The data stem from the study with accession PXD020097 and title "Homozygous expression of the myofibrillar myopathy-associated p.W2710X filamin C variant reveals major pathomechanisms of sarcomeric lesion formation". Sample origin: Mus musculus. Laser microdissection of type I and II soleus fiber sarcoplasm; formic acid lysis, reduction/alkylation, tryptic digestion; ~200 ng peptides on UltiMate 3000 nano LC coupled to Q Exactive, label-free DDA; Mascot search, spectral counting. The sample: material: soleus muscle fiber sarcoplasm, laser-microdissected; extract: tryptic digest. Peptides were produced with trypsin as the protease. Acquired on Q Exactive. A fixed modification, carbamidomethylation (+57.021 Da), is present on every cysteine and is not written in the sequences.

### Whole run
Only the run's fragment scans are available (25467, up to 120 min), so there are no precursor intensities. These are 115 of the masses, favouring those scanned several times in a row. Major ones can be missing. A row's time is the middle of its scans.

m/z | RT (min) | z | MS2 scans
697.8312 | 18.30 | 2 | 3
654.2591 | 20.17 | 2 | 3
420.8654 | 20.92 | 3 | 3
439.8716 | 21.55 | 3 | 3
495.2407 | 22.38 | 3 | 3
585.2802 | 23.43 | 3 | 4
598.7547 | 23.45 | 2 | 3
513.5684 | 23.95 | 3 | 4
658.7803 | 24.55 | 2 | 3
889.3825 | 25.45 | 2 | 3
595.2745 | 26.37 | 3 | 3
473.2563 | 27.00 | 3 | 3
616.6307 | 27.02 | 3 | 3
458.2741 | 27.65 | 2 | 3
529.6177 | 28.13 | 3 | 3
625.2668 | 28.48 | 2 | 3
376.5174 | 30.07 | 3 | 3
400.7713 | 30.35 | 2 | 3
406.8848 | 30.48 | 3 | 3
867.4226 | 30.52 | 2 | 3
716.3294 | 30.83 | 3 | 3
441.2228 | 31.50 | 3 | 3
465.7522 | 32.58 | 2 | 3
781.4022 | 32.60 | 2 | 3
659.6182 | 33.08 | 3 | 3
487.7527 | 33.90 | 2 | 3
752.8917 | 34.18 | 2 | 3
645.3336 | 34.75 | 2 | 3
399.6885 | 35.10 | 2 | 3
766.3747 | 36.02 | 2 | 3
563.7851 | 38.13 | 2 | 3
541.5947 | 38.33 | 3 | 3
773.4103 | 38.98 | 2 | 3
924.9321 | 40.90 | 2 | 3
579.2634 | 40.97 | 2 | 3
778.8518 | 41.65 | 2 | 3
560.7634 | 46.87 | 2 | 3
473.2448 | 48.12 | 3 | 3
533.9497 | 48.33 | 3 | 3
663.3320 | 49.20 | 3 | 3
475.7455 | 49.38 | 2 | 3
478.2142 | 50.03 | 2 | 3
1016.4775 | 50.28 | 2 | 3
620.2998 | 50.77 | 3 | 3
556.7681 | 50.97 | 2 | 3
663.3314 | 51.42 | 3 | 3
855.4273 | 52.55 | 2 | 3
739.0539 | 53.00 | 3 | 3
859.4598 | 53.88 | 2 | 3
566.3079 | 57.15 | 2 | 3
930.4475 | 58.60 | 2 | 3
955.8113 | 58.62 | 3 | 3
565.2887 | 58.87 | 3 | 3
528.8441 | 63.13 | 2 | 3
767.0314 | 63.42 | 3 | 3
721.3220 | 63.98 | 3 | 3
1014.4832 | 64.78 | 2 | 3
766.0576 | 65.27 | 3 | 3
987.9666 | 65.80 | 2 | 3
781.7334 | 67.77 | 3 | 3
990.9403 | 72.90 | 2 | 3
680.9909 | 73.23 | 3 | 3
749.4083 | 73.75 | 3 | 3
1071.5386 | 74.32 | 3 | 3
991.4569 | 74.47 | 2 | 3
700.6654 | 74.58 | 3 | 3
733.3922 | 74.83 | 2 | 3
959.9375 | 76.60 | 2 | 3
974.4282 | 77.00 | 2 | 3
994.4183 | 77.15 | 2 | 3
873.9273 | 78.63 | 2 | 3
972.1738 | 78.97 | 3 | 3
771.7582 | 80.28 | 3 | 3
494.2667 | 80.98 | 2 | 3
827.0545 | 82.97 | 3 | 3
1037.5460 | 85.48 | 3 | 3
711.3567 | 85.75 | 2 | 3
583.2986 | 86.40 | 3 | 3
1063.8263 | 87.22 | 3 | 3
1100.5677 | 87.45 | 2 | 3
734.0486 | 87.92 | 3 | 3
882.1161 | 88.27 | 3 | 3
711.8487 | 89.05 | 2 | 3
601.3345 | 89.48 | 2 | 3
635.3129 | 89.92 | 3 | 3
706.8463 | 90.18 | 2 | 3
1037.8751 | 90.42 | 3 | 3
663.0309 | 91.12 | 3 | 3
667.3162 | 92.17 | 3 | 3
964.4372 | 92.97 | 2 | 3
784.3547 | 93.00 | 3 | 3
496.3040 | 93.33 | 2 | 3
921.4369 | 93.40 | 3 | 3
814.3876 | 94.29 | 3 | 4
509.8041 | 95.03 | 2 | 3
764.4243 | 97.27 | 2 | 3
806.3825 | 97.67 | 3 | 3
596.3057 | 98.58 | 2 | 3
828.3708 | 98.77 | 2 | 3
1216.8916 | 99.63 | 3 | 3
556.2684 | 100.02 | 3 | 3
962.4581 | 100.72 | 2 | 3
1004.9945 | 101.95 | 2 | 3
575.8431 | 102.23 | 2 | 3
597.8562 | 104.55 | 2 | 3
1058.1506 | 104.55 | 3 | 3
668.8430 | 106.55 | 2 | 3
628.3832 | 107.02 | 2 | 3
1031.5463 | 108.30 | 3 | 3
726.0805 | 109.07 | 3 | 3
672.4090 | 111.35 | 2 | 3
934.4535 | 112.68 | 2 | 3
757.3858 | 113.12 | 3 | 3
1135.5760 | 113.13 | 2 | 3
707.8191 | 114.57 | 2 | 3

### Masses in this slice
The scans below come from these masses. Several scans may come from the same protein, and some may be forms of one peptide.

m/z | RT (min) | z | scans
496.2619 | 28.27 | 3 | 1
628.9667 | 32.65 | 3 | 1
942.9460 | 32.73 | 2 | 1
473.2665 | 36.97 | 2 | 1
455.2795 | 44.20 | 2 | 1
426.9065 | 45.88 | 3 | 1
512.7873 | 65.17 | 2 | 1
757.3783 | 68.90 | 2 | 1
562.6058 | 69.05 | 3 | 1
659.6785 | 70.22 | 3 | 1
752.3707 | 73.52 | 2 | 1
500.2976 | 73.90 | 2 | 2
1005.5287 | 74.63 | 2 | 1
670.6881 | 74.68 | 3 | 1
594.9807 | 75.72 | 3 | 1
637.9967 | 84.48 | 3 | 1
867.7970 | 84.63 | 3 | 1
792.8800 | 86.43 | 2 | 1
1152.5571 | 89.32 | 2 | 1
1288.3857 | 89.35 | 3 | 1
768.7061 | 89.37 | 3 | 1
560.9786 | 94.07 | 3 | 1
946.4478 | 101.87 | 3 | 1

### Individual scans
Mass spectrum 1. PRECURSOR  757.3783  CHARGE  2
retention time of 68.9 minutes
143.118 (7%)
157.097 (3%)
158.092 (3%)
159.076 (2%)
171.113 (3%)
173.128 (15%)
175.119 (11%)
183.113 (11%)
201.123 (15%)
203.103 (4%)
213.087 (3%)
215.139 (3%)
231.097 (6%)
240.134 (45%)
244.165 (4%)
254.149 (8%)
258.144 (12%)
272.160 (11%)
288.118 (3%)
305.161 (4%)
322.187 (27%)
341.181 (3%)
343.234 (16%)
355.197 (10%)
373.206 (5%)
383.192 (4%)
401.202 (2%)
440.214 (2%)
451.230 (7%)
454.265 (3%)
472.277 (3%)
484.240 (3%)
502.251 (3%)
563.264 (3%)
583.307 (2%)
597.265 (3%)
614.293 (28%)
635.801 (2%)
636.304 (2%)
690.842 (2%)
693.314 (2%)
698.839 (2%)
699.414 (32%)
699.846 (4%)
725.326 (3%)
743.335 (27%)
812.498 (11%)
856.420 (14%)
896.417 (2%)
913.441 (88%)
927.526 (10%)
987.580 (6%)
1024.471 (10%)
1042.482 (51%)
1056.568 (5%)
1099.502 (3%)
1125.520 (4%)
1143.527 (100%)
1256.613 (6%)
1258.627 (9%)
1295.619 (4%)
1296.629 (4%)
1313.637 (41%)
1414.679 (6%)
Proposed sequence: VTGLTEGLEYEFR, almost certain
Ions assigned: 143.118 -> GL-28 internal, 158.092 -> y1-17, 159.076 -> TG internal, 171.113 -> GL internal, 173.128 -> a2, 175.119 -> y1, 183.113 -> b2-18, 201.123 -> b2, 203.103 -> TE-28 internal, 213.087 -> TE-18 internal, 215.139 -> LT internal, 231.097 -> TE internal, 240.134 -> b3-18, 254.149 -> TGL-18 internal, 258.144 -> b3, 272.160 -> TGL internal, 288.118 -> TEG internal, 305.161 -> y2-17, 322.187 -> y2, 373.206 -> TGLT internal, 401.202 -> GLTE internal, 451.230 -> y3, 454.265 -> b5-18, 472.277 -> b5, 563.264 -> y9-18^2, 583.307 -> b6-18, 597.265 -> y4-17, 614.293 -> y4, 698.839 -> y12-18^2, 725.326 -> y5-18, 743.335 -> y5, 856.420 -> y6, 896.417 -> y7-17, 913.441 -> y7, 1024.471 -> y8-18, 1042.482 -> y8, 1125.520 -> y9-18, 1143.527 -> y9, 1256.613 -> y10, 1295.619 -> y11-18, 1296.629 -> y11-18+i, 1313.637 -> y11, 1414.679 -> y12

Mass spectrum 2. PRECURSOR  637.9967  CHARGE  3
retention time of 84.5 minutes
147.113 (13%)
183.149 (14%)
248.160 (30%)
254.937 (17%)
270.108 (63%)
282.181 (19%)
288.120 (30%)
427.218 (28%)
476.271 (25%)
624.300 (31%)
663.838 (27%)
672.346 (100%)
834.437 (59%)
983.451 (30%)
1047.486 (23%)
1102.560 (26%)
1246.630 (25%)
Proposed sequence: ASEAPLPPDSLNIMDITK, highly likely
Ions assigned: 147.113 -> y1, 248.160 -> y2, 270.108 -> b3-18, 282.181 -> APL internal, 288.120 -> b3, 476.271 -> y4, 624.300 -> PPDSLN internal, 663.838 -> y12-17^2, 672.346 -> y12^2, 834.437 -> y7, 1246.630 -> y11

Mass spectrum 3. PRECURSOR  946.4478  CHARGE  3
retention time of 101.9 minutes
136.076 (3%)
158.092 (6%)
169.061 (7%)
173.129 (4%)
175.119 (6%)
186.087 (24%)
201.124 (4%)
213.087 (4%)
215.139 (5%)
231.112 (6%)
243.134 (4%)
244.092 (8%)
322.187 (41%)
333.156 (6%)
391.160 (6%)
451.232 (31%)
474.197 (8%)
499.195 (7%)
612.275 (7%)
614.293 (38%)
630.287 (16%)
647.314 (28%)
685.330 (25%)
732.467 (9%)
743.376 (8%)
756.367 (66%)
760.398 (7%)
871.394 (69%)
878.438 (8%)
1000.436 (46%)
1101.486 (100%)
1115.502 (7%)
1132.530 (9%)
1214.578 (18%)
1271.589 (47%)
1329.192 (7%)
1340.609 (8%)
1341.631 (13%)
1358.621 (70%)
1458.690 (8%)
Proposed sequence: ANFSNILENEFTVSGLTEDAAYEFR, almost certain
Ions assigned: 136.076 -> Imm-Y, 158.092 -> a2, 169.061 -> b2-17, 173.129 -> TV-28 internal, 175.119 -> y1, 186.087 -> b2, 201.124 -> TV internal, 215.139 -> LT internal, 243.134 -> LE internal, 244.092 -> EN internal, 322.187 -> y2, 333.156 -> b3, 391.160 -> NEF internal, 451.232 -> y3, 614.293 -> y4, 630.287 -> b6-17, 647.314 -> b6, 685.330 -> y5, 743.376 -> b7-17, 756.367 -> y6, 760.398 -> b7, 871.394 -> y7, 1000.436 -> y8, 1101.486 -> y9, 1115.502 -> b10-17, 1132.530 -> b10, 1214.578 -> y10, 1271.589 -> y11, 1340.609 -> y12-18, 1358.621 -> y12

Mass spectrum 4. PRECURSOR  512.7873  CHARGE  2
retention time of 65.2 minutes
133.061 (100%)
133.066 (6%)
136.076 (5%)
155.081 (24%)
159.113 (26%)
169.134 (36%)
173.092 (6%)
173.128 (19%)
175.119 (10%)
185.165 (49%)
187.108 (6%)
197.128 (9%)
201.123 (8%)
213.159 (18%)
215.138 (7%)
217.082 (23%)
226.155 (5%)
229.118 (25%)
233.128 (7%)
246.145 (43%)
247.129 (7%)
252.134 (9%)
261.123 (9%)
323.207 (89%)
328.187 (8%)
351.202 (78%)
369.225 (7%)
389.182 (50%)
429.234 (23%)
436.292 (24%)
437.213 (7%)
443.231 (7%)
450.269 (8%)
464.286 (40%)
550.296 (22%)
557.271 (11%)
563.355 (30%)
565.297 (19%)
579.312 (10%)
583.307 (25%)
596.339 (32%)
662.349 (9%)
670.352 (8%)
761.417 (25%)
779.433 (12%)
Proposed sequence: VLDTPGPVLN, almost certain
Ions assigned: 133.061 -> y1, 185.165 -> a2, 213.159 -> b2, 229.118 -> y2-17, 246.145 -> y2, 252.134 -> PGP internal, 328.187 -> b3, 351.202 -> PGPV internal, 429.234 -> b4, 464.286 -> PGPVL internal, 565.297 -> b6-18, 579.312 -> y6-17, 583.307 -> b6, 596.339 -> y6, 662.349 -> b7-18, 761.417 -> b8-18, 779.433 -> b8

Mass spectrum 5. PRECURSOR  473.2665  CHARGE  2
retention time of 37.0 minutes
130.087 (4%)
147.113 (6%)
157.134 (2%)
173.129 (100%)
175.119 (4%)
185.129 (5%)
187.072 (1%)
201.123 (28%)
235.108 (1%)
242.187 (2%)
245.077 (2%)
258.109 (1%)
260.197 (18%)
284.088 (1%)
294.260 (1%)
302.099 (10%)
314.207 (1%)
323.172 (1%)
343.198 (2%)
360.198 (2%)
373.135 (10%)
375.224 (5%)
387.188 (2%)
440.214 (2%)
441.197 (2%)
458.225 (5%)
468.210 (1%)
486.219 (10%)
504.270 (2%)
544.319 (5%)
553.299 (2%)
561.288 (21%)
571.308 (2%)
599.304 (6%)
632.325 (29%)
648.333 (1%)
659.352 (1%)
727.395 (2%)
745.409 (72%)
Proposed sequence: TVLAGEDLK, almost certain
Ions assigned: 130.087 -> y1-17, 147.113 -> y1, 157.134 -> LA-28 internal, 173.129 -> a2, 185.129 -> LA internal, 187.072 -> GE internal, 201.123 -> b2, 242.187 -> y2-18, 245.077 -> ED internal, 258.109 -> AGE internal, 260.197 -> y2, 284.088 -> GED-18 internal, 302.099 -> GED internal, 314.207 -> b3, 373.135 -> AGED internal, 375.224 -> y3, 504.270 -> y4, 553.299 -> b6-18, 561.288 -> y5, 571.308 -> b6, 632.325 -> y6, 727.395 -> y7-18, 745.409 -> y7

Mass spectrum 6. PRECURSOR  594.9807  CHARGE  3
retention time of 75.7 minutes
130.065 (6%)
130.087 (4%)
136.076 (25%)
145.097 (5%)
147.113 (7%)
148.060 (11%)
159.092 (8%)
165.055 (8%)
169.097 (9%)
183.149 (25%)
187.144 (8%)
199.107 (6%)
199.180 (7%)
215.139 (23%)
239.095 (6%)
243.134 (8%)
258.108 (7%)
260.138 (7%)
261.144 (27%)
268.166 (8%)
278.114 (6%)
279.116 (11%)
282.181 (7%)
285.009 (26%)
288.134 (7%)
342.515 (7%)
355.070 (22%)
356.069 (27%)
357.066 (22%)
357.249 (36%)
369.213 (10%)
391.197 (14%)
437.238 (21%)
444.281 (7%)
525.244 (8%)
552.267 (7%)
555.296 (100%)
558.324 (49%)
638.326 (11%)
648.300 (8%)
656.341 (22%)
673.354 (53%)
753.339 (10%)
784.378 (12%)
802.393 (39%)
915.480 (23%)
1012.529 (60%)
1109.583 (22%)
Proposed sequence: ATLTWTPPLEDGGSPIK, almost certain
Ions assigned: 130.087 -> y1-17, 145.097 -> a2, 147.113 -> y1, 159.092 -> Imm-W, 187.144 -> TL-28 internal, 199.107 -> TP internal, 215.139 -> TL internal, 243.134 -> LE internal, 260.138 -> TW-28 internal, 268.166 -> b3-18, 288.134 -> TW internal, 357.249 -> y3, 369.213 -> b4-18, 437.238 -> PPLE internal, 444.281 -> y4, 552.267 -> PPLED internal, 555.296 -> y11^2, 558.324 -> y6, 656.341 -> b6-18, 673.354 -> y7, 784.378 -> y8-18, 802.393 -> y8, 915.480 -> y9, 1012.529 -> y10, 1109.583 -> y11

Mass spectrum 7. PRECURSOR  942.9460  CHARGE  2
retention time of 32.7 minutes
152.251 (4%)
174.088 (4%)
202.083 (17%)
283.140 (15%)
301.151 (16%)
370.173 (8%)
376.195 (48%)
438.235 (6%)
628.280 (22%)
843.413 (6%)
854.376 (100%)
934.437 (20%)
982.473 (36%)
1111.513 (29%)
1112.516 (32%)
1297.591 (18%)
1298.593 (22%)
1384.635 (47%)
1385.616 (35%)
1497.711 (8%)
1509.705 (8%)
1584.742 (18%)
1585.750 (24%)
Proposed sequence: NSVSLSWEKPEHDGGSR, almost certain
Ions assigned: 174.088 -> a2, 202.083 -> b2, 283.140 -> b3-18, 301.151 -> b3, 370.173 -> b4-18, 376.195 -> y4, 628.280 -> y6, 854.376 -> y8, 934.437 -> p-17^2, 982.473 -> y9, 1111.513 -> y10, 1112.516 -> y10+i, 1297.591 -> y11, 1298.593 -> y11+i, 1384.635 -> y12, 1497.711 -> y13, 1509.705 -> b13, 1584.742 -> y14, 1585.750 -> y14+i

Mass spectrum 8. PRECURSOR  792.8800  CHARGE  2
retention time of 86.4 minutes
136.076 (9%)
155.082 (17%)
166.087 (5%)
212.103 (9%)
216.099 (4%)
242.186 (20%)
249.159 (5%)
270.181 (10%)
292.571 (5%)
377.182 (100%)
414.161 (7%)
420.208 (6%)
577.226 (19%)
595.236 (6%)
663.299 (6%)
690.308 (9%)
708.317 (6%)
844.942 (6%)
Proposed sequence: TDSGAYILTATNPGGF, highly likely
Ions assigned: 136.076 -> Imm-Y, 155.082 -> PG internal, 166.087 -> y1, 212.103 -> NP internal, 216.099 -> TN internal, 377.182 -> y4, 414.161 -> b5-18, 577.226 -> b6-18, 595.236 -> b6, 663.299 -> y7, 690.308 -> b7-18, 708.317 -> b7

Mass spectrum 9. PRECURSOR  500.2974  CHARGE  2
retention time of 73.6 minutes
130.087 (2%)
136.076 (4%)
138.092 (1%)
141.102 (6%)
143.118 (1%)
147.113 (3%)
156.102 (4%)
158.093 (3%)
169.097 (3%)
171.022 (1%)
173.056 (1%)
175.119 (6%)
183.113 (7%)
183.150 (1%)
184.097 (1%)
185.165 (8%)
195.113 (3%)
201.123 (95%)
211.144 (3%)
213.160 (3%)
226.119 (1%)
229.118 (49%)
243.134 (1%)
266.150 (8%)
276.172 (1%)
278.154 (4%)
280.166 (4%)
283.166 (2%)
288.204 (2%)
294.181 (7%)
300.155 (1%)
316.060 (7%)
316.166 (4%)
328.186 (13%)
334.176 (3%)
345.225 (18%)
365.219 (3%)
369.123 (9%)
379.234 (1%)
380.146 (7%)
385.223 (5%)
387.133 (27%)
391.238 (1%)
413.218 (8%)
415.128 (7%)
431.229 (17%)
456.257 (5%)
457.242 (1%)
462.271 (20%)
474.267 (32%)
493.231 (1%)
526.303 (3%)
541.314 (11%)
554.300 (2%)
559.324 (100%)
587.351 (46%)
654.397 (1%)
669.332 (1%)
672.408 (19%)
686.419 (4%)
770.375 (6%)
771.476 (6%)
Proposed sequence: DLVIPPAFK, almost certain
Ions assigned: 130.087 -> y1-17, 141.102 -> PA-28 internal, 147.113 -> y1, 169.097 -> PA internal, 183.150 -> IP-28 internal, 185.165 -> LV-28 internal, 195.113 -> PP internal, 201.123 -> a2, 211.144 -> IP internal, 213.160 -> LV internal, 229.118 -> b2, 266.150 -> PPA internal, 276.172 -> y2-18, 280.166 -> y5^2, 294.181 -> y2, 316.166 -> PAF internal, 328.186 -> b3, 365.219 -> y3, 379.234 -> IPPA internal, 413.218 -> PPAF internal, 462.271 -> y4, 559.324 -> y5, 672.408 -> y6, 771.476 -> y7

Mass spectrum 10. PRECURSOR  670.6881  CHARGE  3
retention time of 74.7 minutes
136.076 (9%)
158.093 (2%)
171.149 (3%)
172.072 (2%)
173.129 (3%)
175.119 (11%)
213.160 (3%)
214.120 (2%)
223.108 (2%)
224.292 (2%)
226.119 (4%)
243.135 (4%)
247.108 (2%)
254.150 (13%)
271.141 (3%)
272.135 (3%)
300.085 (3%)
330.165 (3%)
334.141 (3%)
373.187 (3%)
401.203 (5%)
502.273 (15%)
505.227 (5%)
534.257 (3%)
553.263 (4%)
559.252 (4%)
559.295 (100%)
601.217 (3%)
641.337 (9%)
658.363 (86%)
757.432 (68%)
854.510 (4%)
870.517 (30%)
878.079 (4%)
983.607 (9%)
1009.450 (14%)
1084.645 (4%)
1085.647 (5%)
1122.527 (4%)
Proposed sequence: ASIESTSSYTLLVVGNVNR, almost certain
Ions assigned: 136.076 -> Imm-Y, 158.093 -> y1-17, 172.072 -> GN internal, 175.119 -> y1, 213.160 -> LV internal, 214.120 -> NV internal, 243.135 -> IE internal, 254.150 -> b3-18, 271.141 -> VGN internal, 272.135 -> y2-17, 330.165 -> SIE internal, 401.203 -> b4, 502.273 -> y4, 559.295 -> y5, 641.337 -> y6-17, 658.363 -> y6, 757.432 -> y7, 870.517 -> y8, 983.607 -> y9, 1009.450 -> b10-18, 1084.645 -> y10, 1085.647 -> y10+i, 1122.527 -> b11-18

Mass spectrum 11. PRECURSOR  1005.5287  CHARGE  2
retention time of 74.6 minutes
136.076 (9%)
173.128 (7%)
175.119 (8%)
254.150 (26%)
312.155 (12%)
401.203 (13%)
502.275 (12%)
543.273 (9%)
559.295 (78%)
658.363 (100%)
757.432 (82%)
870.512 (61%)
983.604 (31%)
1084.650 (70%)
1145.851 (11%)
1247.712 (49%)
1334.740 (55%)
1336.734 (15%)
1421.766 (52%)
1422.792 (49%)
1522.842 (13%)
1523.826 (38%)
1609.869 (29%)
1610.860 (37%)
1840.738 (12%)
The same neutral mass as scan 10, at another charge and at about the same time. Shared peaks include scan 10's y1, y4, y5, y6, y7, y8, y9 and y10.
Proposed sequence: ASIESTSSYTLLVVGNVNR, almost certain
Ions assigned: 136.076 -> Imm-Y, 175.119 -> y1, 254.150 -> b3-18, 401.203 -> b4, 502.275 -> y4, 559.295 -> y5, 658.363 -> y6, 757.432 -> y7, 870.512 -> y8, 983.604 -> y9, 1084.650 -> y10, 1247.712 -> y11, 1334.740 -> y12, 1421.766 -> y13, 1522.842 -> y14, 1609.869 -> y15, 1610.860 -> y15+i

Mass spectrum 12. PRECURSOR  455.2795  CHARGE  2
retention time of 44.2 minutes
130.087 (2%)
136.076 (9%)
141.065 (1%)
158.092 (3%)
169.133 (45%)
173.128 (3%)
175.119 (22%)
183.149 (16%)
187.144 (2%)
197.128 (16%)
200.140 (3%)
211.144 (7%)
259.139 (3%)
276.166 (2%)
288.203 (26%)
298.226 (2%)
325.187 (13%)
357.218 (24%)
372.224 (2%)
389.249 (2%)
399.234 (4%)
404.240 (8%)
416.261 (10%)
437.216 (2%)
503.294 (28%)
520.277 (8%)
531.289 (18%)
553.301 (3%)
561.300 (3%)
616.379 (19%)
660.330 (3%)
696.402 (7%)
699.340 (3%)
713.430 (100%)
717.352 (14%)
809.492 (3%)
Proposed sequence: PVPLNITR, almost certain
Ions assigned: 158.092 -> y1-17, 169.133 -> a2, 175.119 -> y1, 183.149 -> PL-28 internal, 197.128 -> b2, 211.144 -> PL internal, 259.139 -> y2-17, 276.166 -> y2, 325.187 -> PLN internal, 357.218 -> y6^2, 372.224 -> y3-17, 389.249 -> y3, 503.294 -> y4, 616.379 -> y5, 696.402 -> y6-17, 713.430 -> y6

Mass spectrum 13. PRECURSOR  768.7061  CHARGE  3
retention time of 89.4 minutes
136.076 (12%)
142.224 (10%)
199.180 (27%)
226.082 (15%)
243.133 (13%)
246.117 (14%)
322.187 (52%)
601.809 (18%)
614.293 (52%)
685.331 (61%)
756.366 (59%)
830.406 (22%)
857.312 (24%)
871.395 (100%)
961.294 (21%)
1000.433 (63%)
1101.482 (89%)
Compared with scan 3, this peptide measures about 533.23 Da lighter. Recurring here: scan 3's y2, y4, y5, y6, y7, y8 and y9.
Proposed sequence: ILENEFTVSGLTEDAAYEFR, highly likely
Ions assigned: 136.076 -> Imm-Y, 199.180 -> a2, 243.133 -> LE internal, 322.187 -> y2, 614.293 -> y4, 685.331 -> y5, 756.366 -> y6, 871.395 -> y7, 1000.433 -> y8, 1101.482 -> y9

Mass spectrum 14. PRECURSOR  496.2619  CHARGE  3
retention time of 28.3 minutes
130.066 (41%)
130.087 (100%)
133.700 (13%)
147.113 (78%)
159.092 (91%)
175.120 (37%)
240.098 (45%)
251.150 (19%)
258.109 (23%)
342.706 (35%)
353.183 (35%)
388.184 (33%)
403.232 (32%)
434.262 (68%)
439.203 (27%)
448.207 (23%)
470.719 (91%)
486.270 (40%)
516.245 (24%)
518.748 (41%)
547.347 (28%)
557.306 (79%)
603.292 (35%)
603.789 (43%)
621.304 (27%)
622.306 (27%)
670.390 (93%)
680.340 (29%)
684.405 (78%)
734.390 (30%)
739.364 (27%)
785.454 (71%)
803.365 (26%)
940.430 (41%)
Proposed sequence: KGSDQWTHISTVK, almost certain
Ions assigned: 130.087 -> y1-17, 147.113 -> y1, 159.092 -> Imm-W, 251.150 -> HI internal, 342.706 -> y6^2, 388.184 -> b4, 434.262 -> y4, 470.719 -> b8^2, 486.270 -> y8^2, 516.245 -> b5, 518.748 -> b9-17^2, 547.347 -> y5, 621.304 -> b11^2, 684.405 -> y6, 785.454 -> y7, 803.365 -> b7, 940.430 -> b8

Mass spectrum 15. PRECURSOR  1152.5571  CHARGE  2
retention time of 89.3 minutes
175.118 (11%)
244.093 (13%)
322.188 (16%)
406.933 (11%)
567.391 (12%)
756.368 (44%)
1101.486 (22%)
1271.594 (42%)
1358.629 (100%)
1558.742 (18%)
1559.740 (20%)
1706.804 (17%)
Same neutral mass as scan 13, at another charge and at about the same time. Shared peaks include that scan's y2, y6 and y9.
Proposed sequence: ILENEFTVSGLTEDAAYEFR, highly likely
Ions assigned: 175.118 -> y1, 244.093 -> EN internal, 322.188 -> y2, 756.368 -> y6, 1101.486 -> y9, 1271.594 -> y11, 1358.629 -> y12, 1558.742 -> y14, 1559.740 -> y14+i

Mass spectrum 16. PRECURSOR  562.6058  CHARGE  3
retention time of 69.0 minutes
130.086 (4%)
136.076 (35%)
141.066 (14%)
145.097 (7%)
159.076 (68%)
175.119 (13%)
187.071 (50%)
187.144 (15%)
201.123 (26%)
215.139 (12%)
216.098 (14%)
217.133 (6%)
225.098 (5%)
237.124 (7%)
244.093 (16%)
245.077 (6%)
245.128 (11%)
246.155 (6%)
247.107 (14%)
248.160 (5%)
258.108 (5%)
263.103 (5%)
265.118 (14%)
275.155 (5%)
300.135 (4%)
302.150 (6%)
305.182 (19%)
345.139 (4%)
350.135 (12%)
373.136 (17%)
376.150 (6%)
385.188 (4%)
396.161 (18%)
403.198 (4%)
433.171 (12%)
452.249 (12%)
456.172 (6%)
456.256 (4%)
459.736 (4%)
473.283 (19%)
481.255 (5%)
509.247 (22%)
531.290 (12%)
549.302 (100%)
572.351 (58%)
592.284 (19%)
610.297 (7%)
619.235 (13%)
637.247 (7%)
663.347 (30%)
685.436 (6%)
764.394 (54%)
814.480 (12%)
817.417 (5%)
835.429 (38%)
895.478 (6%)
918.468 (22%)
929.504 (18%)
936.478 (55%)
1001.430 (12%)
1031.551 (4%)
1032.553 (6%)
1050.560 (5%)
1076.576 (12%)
Proposed sequence: DAGEYTITATNPFGTK, almost certain
Ions assigned: 130.086 -> y1-17, 136.076 -> Imm-Y, 159.076 -> a2, 187.071 -> b2, 187.144 -> TI-28 internal, 215.139 -> TI internal, 216.098 -> a3, 217.133 -> PF-28 internal, 237.124 -> YT-28 internal, 244.093 -> b3, 245.128 -> PF internal, 247.107 -> YT-18 internal, 248.160 -> y2, 258.108 -> AGE internal, 265.118 -> YT internal, 275.155 -> y5^2, 302.150 -> PFG internal, 305.182 -> y3, 345.139 -> a4, 350.135 -> GEY internal, 373.136 -> b4, 403.198 -> PFGT internal, 452.249 -> y4, 459.736 -> y9-18^2, 531.290 -> y5-18, 549.302 -> y5, 619.235 -> b6-18, 637.247 -> b6, 663.347 -> y6, 764.394 -> y7, 817.417 -> y8-18, 835.429 -> y8, 918.468 -> y9-18, 936.478 -> y9, 1031.551 -> y10-18

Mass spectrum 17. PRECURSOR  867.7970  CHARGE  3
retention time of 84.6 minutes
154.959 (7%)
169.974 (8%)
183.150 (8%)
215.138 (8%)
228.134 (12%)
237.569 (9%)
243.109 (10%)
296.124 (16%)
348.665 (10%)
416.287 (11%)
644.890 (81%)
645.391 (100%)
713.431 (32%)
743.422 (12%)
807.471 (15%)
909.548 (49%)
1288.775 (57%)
Proposed sequence: PSEPMFALDPIDPPGKPVPLNITR, about even
Ions assigned: 215.138 -> IT internal, 228.134 -> LN internal, 296.124 -> b3-18, 644.890 -> y12^2, 645.391 -> y12^2+i, 713.431 -> y6, 807.471 -> y15^2, 909.548 -> y8, 1288.775 -> y12

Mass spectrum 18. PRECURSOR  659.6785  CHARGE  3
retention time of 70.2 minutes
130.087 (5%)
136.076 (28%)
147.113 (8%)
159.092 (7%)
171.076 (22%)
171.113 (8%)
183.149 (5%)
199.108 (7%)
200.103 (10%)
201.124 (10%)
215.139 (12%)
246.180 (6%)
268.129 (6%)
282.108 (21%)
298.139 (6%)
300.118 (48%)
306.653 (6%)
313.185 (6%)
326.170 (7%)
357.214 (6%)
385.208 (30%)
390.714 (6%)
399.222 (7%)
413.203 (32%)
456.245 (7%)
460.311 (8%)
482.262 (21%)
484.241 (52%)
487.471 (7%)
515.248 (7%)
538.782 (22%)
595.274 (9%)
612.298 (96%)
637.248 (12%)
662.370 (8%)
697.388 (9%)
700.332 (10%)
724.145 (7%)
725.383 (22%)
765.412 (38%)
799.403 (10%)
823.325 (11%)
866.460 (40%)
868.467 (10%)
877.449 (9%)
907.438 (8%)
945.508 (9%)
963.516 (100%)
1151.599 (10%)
Proposed sequence: PSDIAQITSTPTSSMLTVK, almost certain
Ions assigned: 130.087 -> y1-17, 147.113 -> y1, 171.113 -> TP-28 internal, 199.108 -> TP internal, 200.103 -> AQ internal, 201.124 -> TV internal, 215.139 -> IT internal, 246.180 -> y2, 282.108 -> b3-18, 300.118 -> b3, 313.185 -> IAQ internal, 385.208 -> a4, 413.203 -> b4, 456.245 -> a5, 460.311 -> y4, 482.262 -> y9^2, 484.241 -> b5, 595.274 -> b6-17, 612.298 -> b6, 697.388 -> a7, 725.383 -> b7, 765.412 -> y7, 866.460 -> y8, 945.508 -> y9-18, 963.516 -> y9, 1151.599 -> y11

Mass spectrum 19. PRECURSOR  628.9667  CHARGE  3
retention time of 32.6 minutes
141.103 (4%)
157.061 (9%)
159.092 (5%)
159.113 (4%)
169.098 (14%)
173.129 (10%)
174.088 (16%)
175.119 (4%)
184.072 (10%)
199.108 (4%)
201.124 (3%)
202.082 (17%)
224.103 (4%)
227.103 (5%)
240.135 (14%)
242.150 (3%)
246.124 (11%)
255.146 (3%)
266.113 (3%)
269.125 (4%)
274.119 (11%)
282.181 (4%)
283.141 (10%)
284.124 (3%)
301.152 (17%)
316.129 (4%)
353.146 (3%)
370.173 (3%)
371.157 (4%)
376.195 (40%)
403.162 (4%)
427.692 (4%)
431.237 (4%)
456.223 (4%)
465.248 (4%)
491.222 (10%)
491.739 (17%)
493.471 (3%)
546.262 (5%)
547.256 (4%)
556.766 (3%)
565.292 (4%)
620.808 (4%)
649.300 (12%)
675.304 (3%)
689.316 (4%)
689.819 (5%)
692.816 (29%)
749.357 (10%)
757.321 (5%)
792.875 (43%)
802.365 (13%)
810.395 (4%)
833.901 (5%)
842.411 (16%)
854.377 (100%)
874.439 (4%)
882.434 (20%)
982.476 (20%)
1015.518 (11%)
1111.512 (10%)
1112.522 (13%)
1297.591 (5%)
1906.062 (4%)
The same neutral mass as scan 7, in a different charge state and at about the same time. Shared peaks include scan 7's b2, b3, y4, y8, y9, y10 and y11.
Proposed sequence: NSVSLSWEKPEHDGGSR, almost certain
Ions assigned: 159.092 -> Imm-W, 173.129 -> SL-28 internal, 174.088 -> a2, 175.119 -> y1, 184.072 -> b2-18, 199.108 -> PE-28 internal, 201.124 -> SL internal, 202.082 -> b2, 227.103 -> PE internal, 246.124 -> SW-28 internal, 274.119 -> SW internal, 283.141 -> b3-18, 284.124 -> b3-17, 301.152 -> b3, 316.129 -> WE internal, 370.173 -> b4-18, 371.157 -> b4-17, 376.195 -> y4, 403.162 -> SWE internal, 427.692 -> y8^2, 491.222 -> y5, 491.739 -> y9^2, 547.256 -> y10-18^2, 649.300 -> y11^2, 692.816 -> y12^2, 749.357 -> y13^2, 757.321 -> y7, 792.875 -> y14^2, 833.901 -> y15-17^2, 842.411 -> y15^2, 854.377 -> y8, 982.476 -> y9, 1111.512 -> y10, 1112.522 -> y10+i, 1297.591 -> y11

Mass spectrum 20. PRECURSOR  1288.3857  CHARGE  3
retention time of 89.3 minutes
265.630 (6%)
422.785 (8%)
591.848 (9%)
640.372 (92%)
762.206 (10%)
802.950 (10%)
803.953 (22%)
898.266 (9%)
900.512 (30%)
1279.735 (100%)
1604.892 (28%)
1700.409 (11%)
Proposed sequence: VMAINLAGVGKPSLPSEPVVALDPIDPPGKPEVISVTR, about even
Ions assigned: 591.848 -> y11^2, 640.372 -> y12^2, 802.950 -> y15^2, 900.512 -> y8, 1279.735 -> y12, 1604.892 -> y15

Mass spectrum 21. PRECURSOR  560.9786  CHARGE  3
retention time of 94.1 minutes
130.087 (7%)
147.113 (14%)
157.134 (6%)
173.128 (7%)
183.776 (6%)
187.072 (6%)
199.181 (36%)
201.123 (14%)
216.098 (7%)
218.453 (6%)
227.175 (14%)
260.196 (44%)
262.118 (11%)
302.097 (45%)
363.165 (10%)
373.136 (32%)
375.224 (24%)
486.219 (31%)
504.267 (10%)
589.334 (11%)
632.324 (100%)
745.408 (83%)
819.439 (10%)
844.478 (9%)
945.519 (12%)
Against scan 5, the neutral mass is about 735.40 Da heavier. The peaks in common include that scan's y1, y2, y3, y4, y6 and y7.
Proposed sequence: LLFNTFTVLAGEDLK, almost certain
Ions assigned: 130.087 -> y1-17, 147.113 -> y1, 173.128 -> TV-28 internal, 187.072 -> GE internal, 199.181 -> a2, 201.123 -> TV internal, 216.098 -> NT internal, 227.175 -> b2, 260.196 -> y2, 262.118 -> FN internal, 302.097 -> GED internal, 363.165 -> FNT internal, 373.136 -> AGED internal, 375.224 -> y3, 504.267 -> y4, 589.334 -> b5, 632.324 -> y6, 745.408 -> y7, 819.439 -> b7-18, 844.478 -> y8, 945.519 -> y9

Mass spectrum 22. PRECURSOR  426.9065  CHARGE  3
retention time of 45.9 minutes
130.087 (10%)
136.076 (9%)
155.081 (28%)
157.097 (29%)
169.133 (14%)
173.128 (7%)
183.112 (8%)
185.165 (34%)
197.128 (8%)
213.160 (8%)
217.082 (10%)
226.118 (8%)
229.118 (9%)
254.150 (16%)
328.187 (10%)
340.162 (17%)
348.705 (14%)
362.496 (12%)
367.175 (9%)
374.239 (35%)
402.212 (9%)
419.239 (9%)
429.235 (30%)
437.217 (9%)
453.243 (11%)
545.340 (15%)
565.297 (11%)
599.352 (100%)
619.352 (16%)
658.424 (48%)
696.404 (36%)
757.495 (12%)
Proposed sequence: VLDTPGPPQNLK, almost certain
Ions assigned: 130.087 -> y1-17, 155.081 -> PG internal, 185.165 -> a2, 213.160 -> b2, 217.082 -> DT internal, 226.118 -> PQ internal, 229.118 -> LD internal, 328.187 -> b3, 340.162 -> PQN internal, 348.705 -> y6^2, 374.239 -> y3, 429.235 -> b4, 437.217 -> PPQN internal, 453.243 -> PQNL internal, 565.297 -> b6-18, 599.352 -> y5, 696.404 -> y6

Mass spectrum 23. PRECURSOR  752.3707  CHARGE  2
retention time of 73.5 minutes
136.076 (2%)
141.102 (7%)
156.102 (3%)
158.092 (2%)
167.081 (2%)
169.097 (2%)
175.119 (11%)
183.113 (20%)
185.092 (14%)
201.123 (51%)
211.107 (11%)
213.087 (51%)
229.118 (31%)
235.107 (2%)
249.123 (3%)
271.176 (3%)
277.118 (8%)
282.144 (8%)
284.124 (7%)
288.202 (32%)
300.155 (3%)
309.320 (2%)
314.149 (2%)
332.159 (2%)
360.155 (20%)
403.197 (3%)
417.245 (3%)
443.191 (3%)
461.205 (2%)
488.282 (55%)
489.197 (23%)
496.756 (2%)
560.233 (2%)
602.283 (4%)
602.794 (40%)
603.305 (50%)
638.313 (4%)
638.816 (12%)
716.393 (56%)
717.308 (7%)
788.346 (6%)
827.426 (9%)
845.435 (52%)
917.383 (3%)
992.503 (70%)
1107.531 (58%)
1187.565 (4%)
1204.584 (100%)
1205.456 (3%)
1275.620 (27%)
Proposed sequence: EVAPDFELDAELR, almost certain
Ions assigned: 141.102 -> AP-28 internal, 158.092 -> y1-17, 169.097 -> AP internal, 175.119 -> y1, 185.092 -> PD-28 internal, 201.123 -> a2, 211.107 -> b2-18, 213.087 -> PD internal, 229.118 -> b2, 249.123 -> FE-28 internal, 271.176 -> y2-17, 277.118 -> FE internal, 282.144 -> b3-18, 284.124 -> APD internal, 288.202 -> y2, 300.155 -> b3, 360.155 -> PDF internal, 417.245 -> y3, 488.282 -> y4, 489.197 -> PDFE internal, 496.756 -> y8^2, 602.283 -> PDFEL internal, 602.794 -> y10^2, 603.305 -> y5, 638.313 -> y11^2, 716.393 -> y6, 717.308 -> PDFELD internal, 788.346 -> b7, 827.426 -> y7-18, 845.435 -> y7, 992.503 -> y8, 1107.531 -> y9, 1187.565 -> y10-17, 1204.584 -> y10, 1275.620 -> y11

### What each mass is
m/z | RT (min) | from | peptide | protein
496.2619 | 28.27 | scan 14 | KGSDQWTHISTVK | Ttn
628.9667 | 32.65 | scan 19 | NSVSLSWEKPEHDGGSR | Ttn
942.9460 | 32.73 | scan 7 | NSVSLSWEKPEHDGGSR | Ttn
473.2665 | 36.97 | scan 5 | TVLAGEDLK | Ttn
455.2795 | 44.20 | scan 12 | PVPLNITR | Ttn
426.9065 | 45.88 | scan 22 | VLDTPGPPQNLK | Ttn
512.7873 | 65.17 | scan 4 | VLDTPGPVLN | Ttn
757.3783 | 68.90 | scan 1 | VTGLTEGLEYEFR | Ttn
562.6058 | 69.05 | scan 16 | DAGEYTITATNPFGTK | Ttn
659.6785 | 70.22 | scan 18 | PSDIAQITSTPTSSMLTVK | Ttn
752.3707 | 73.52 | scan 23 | EVAPDFELDAELR | Ttn
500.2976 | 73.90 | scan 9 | DLVIPPAFK | Ttn
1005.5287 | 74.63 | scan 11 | ASIESTSSYTLLVVGNVNR | Ttn
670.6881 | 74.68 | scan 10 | ASIESTSSYTLLVVGNVNR | Ttn
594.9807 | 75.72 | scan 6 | ATLTWTPPLEDGGSPIK | Ttn
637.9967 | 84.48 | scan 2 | ASEAPLPPDSLNIMDITK | Ttn
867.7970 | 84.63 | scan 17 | PSEPMFALDPIDPPGKPVPLNITR (uncertain) | Ttn, if the peptide is right
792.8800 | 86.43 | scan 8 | TDSGAYILTATNPGGF | Ttn
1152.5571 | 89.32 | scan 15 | ILENEFTVSGLTEDAAYEFR | Ttn
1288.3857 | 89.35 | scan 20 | VMAINLAGVGKPSLPSEPVVALDPIDPPGKPEVISVTR (uncertain) | Ttn, if the peptide is right
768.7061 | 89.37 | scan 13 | ILENEFTVSGLTEDAAYEFR | Ttn
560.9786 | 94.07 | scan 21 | LLFNTFTVLAGEDLK | Ttn
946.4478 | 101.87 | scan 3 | ANFSNILENEFTVSGLTEDAAYEFR | Ttn

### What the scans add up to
- Scans 1, 2, 3, 4, 5, 6, 7, 8, 9, 10, 11, 12, 13, 14, 15, 16, 18, 19, 21, 22 and 23: 18 peptides of Titin (Ttn, A2ASS6). These scans cover residues 22026-22038, 22211-22229, 22235-22250, 22278-22294, 22560-22572, 22653-22662, 22750-22767, 22795-22807, 23152-23159, 23195-23219, 23316-23331, 23694-23712, 23737-23748, 23852-23868 and 23932-23955 of its 35213 residues. Scans 17 and 20 may belong here too.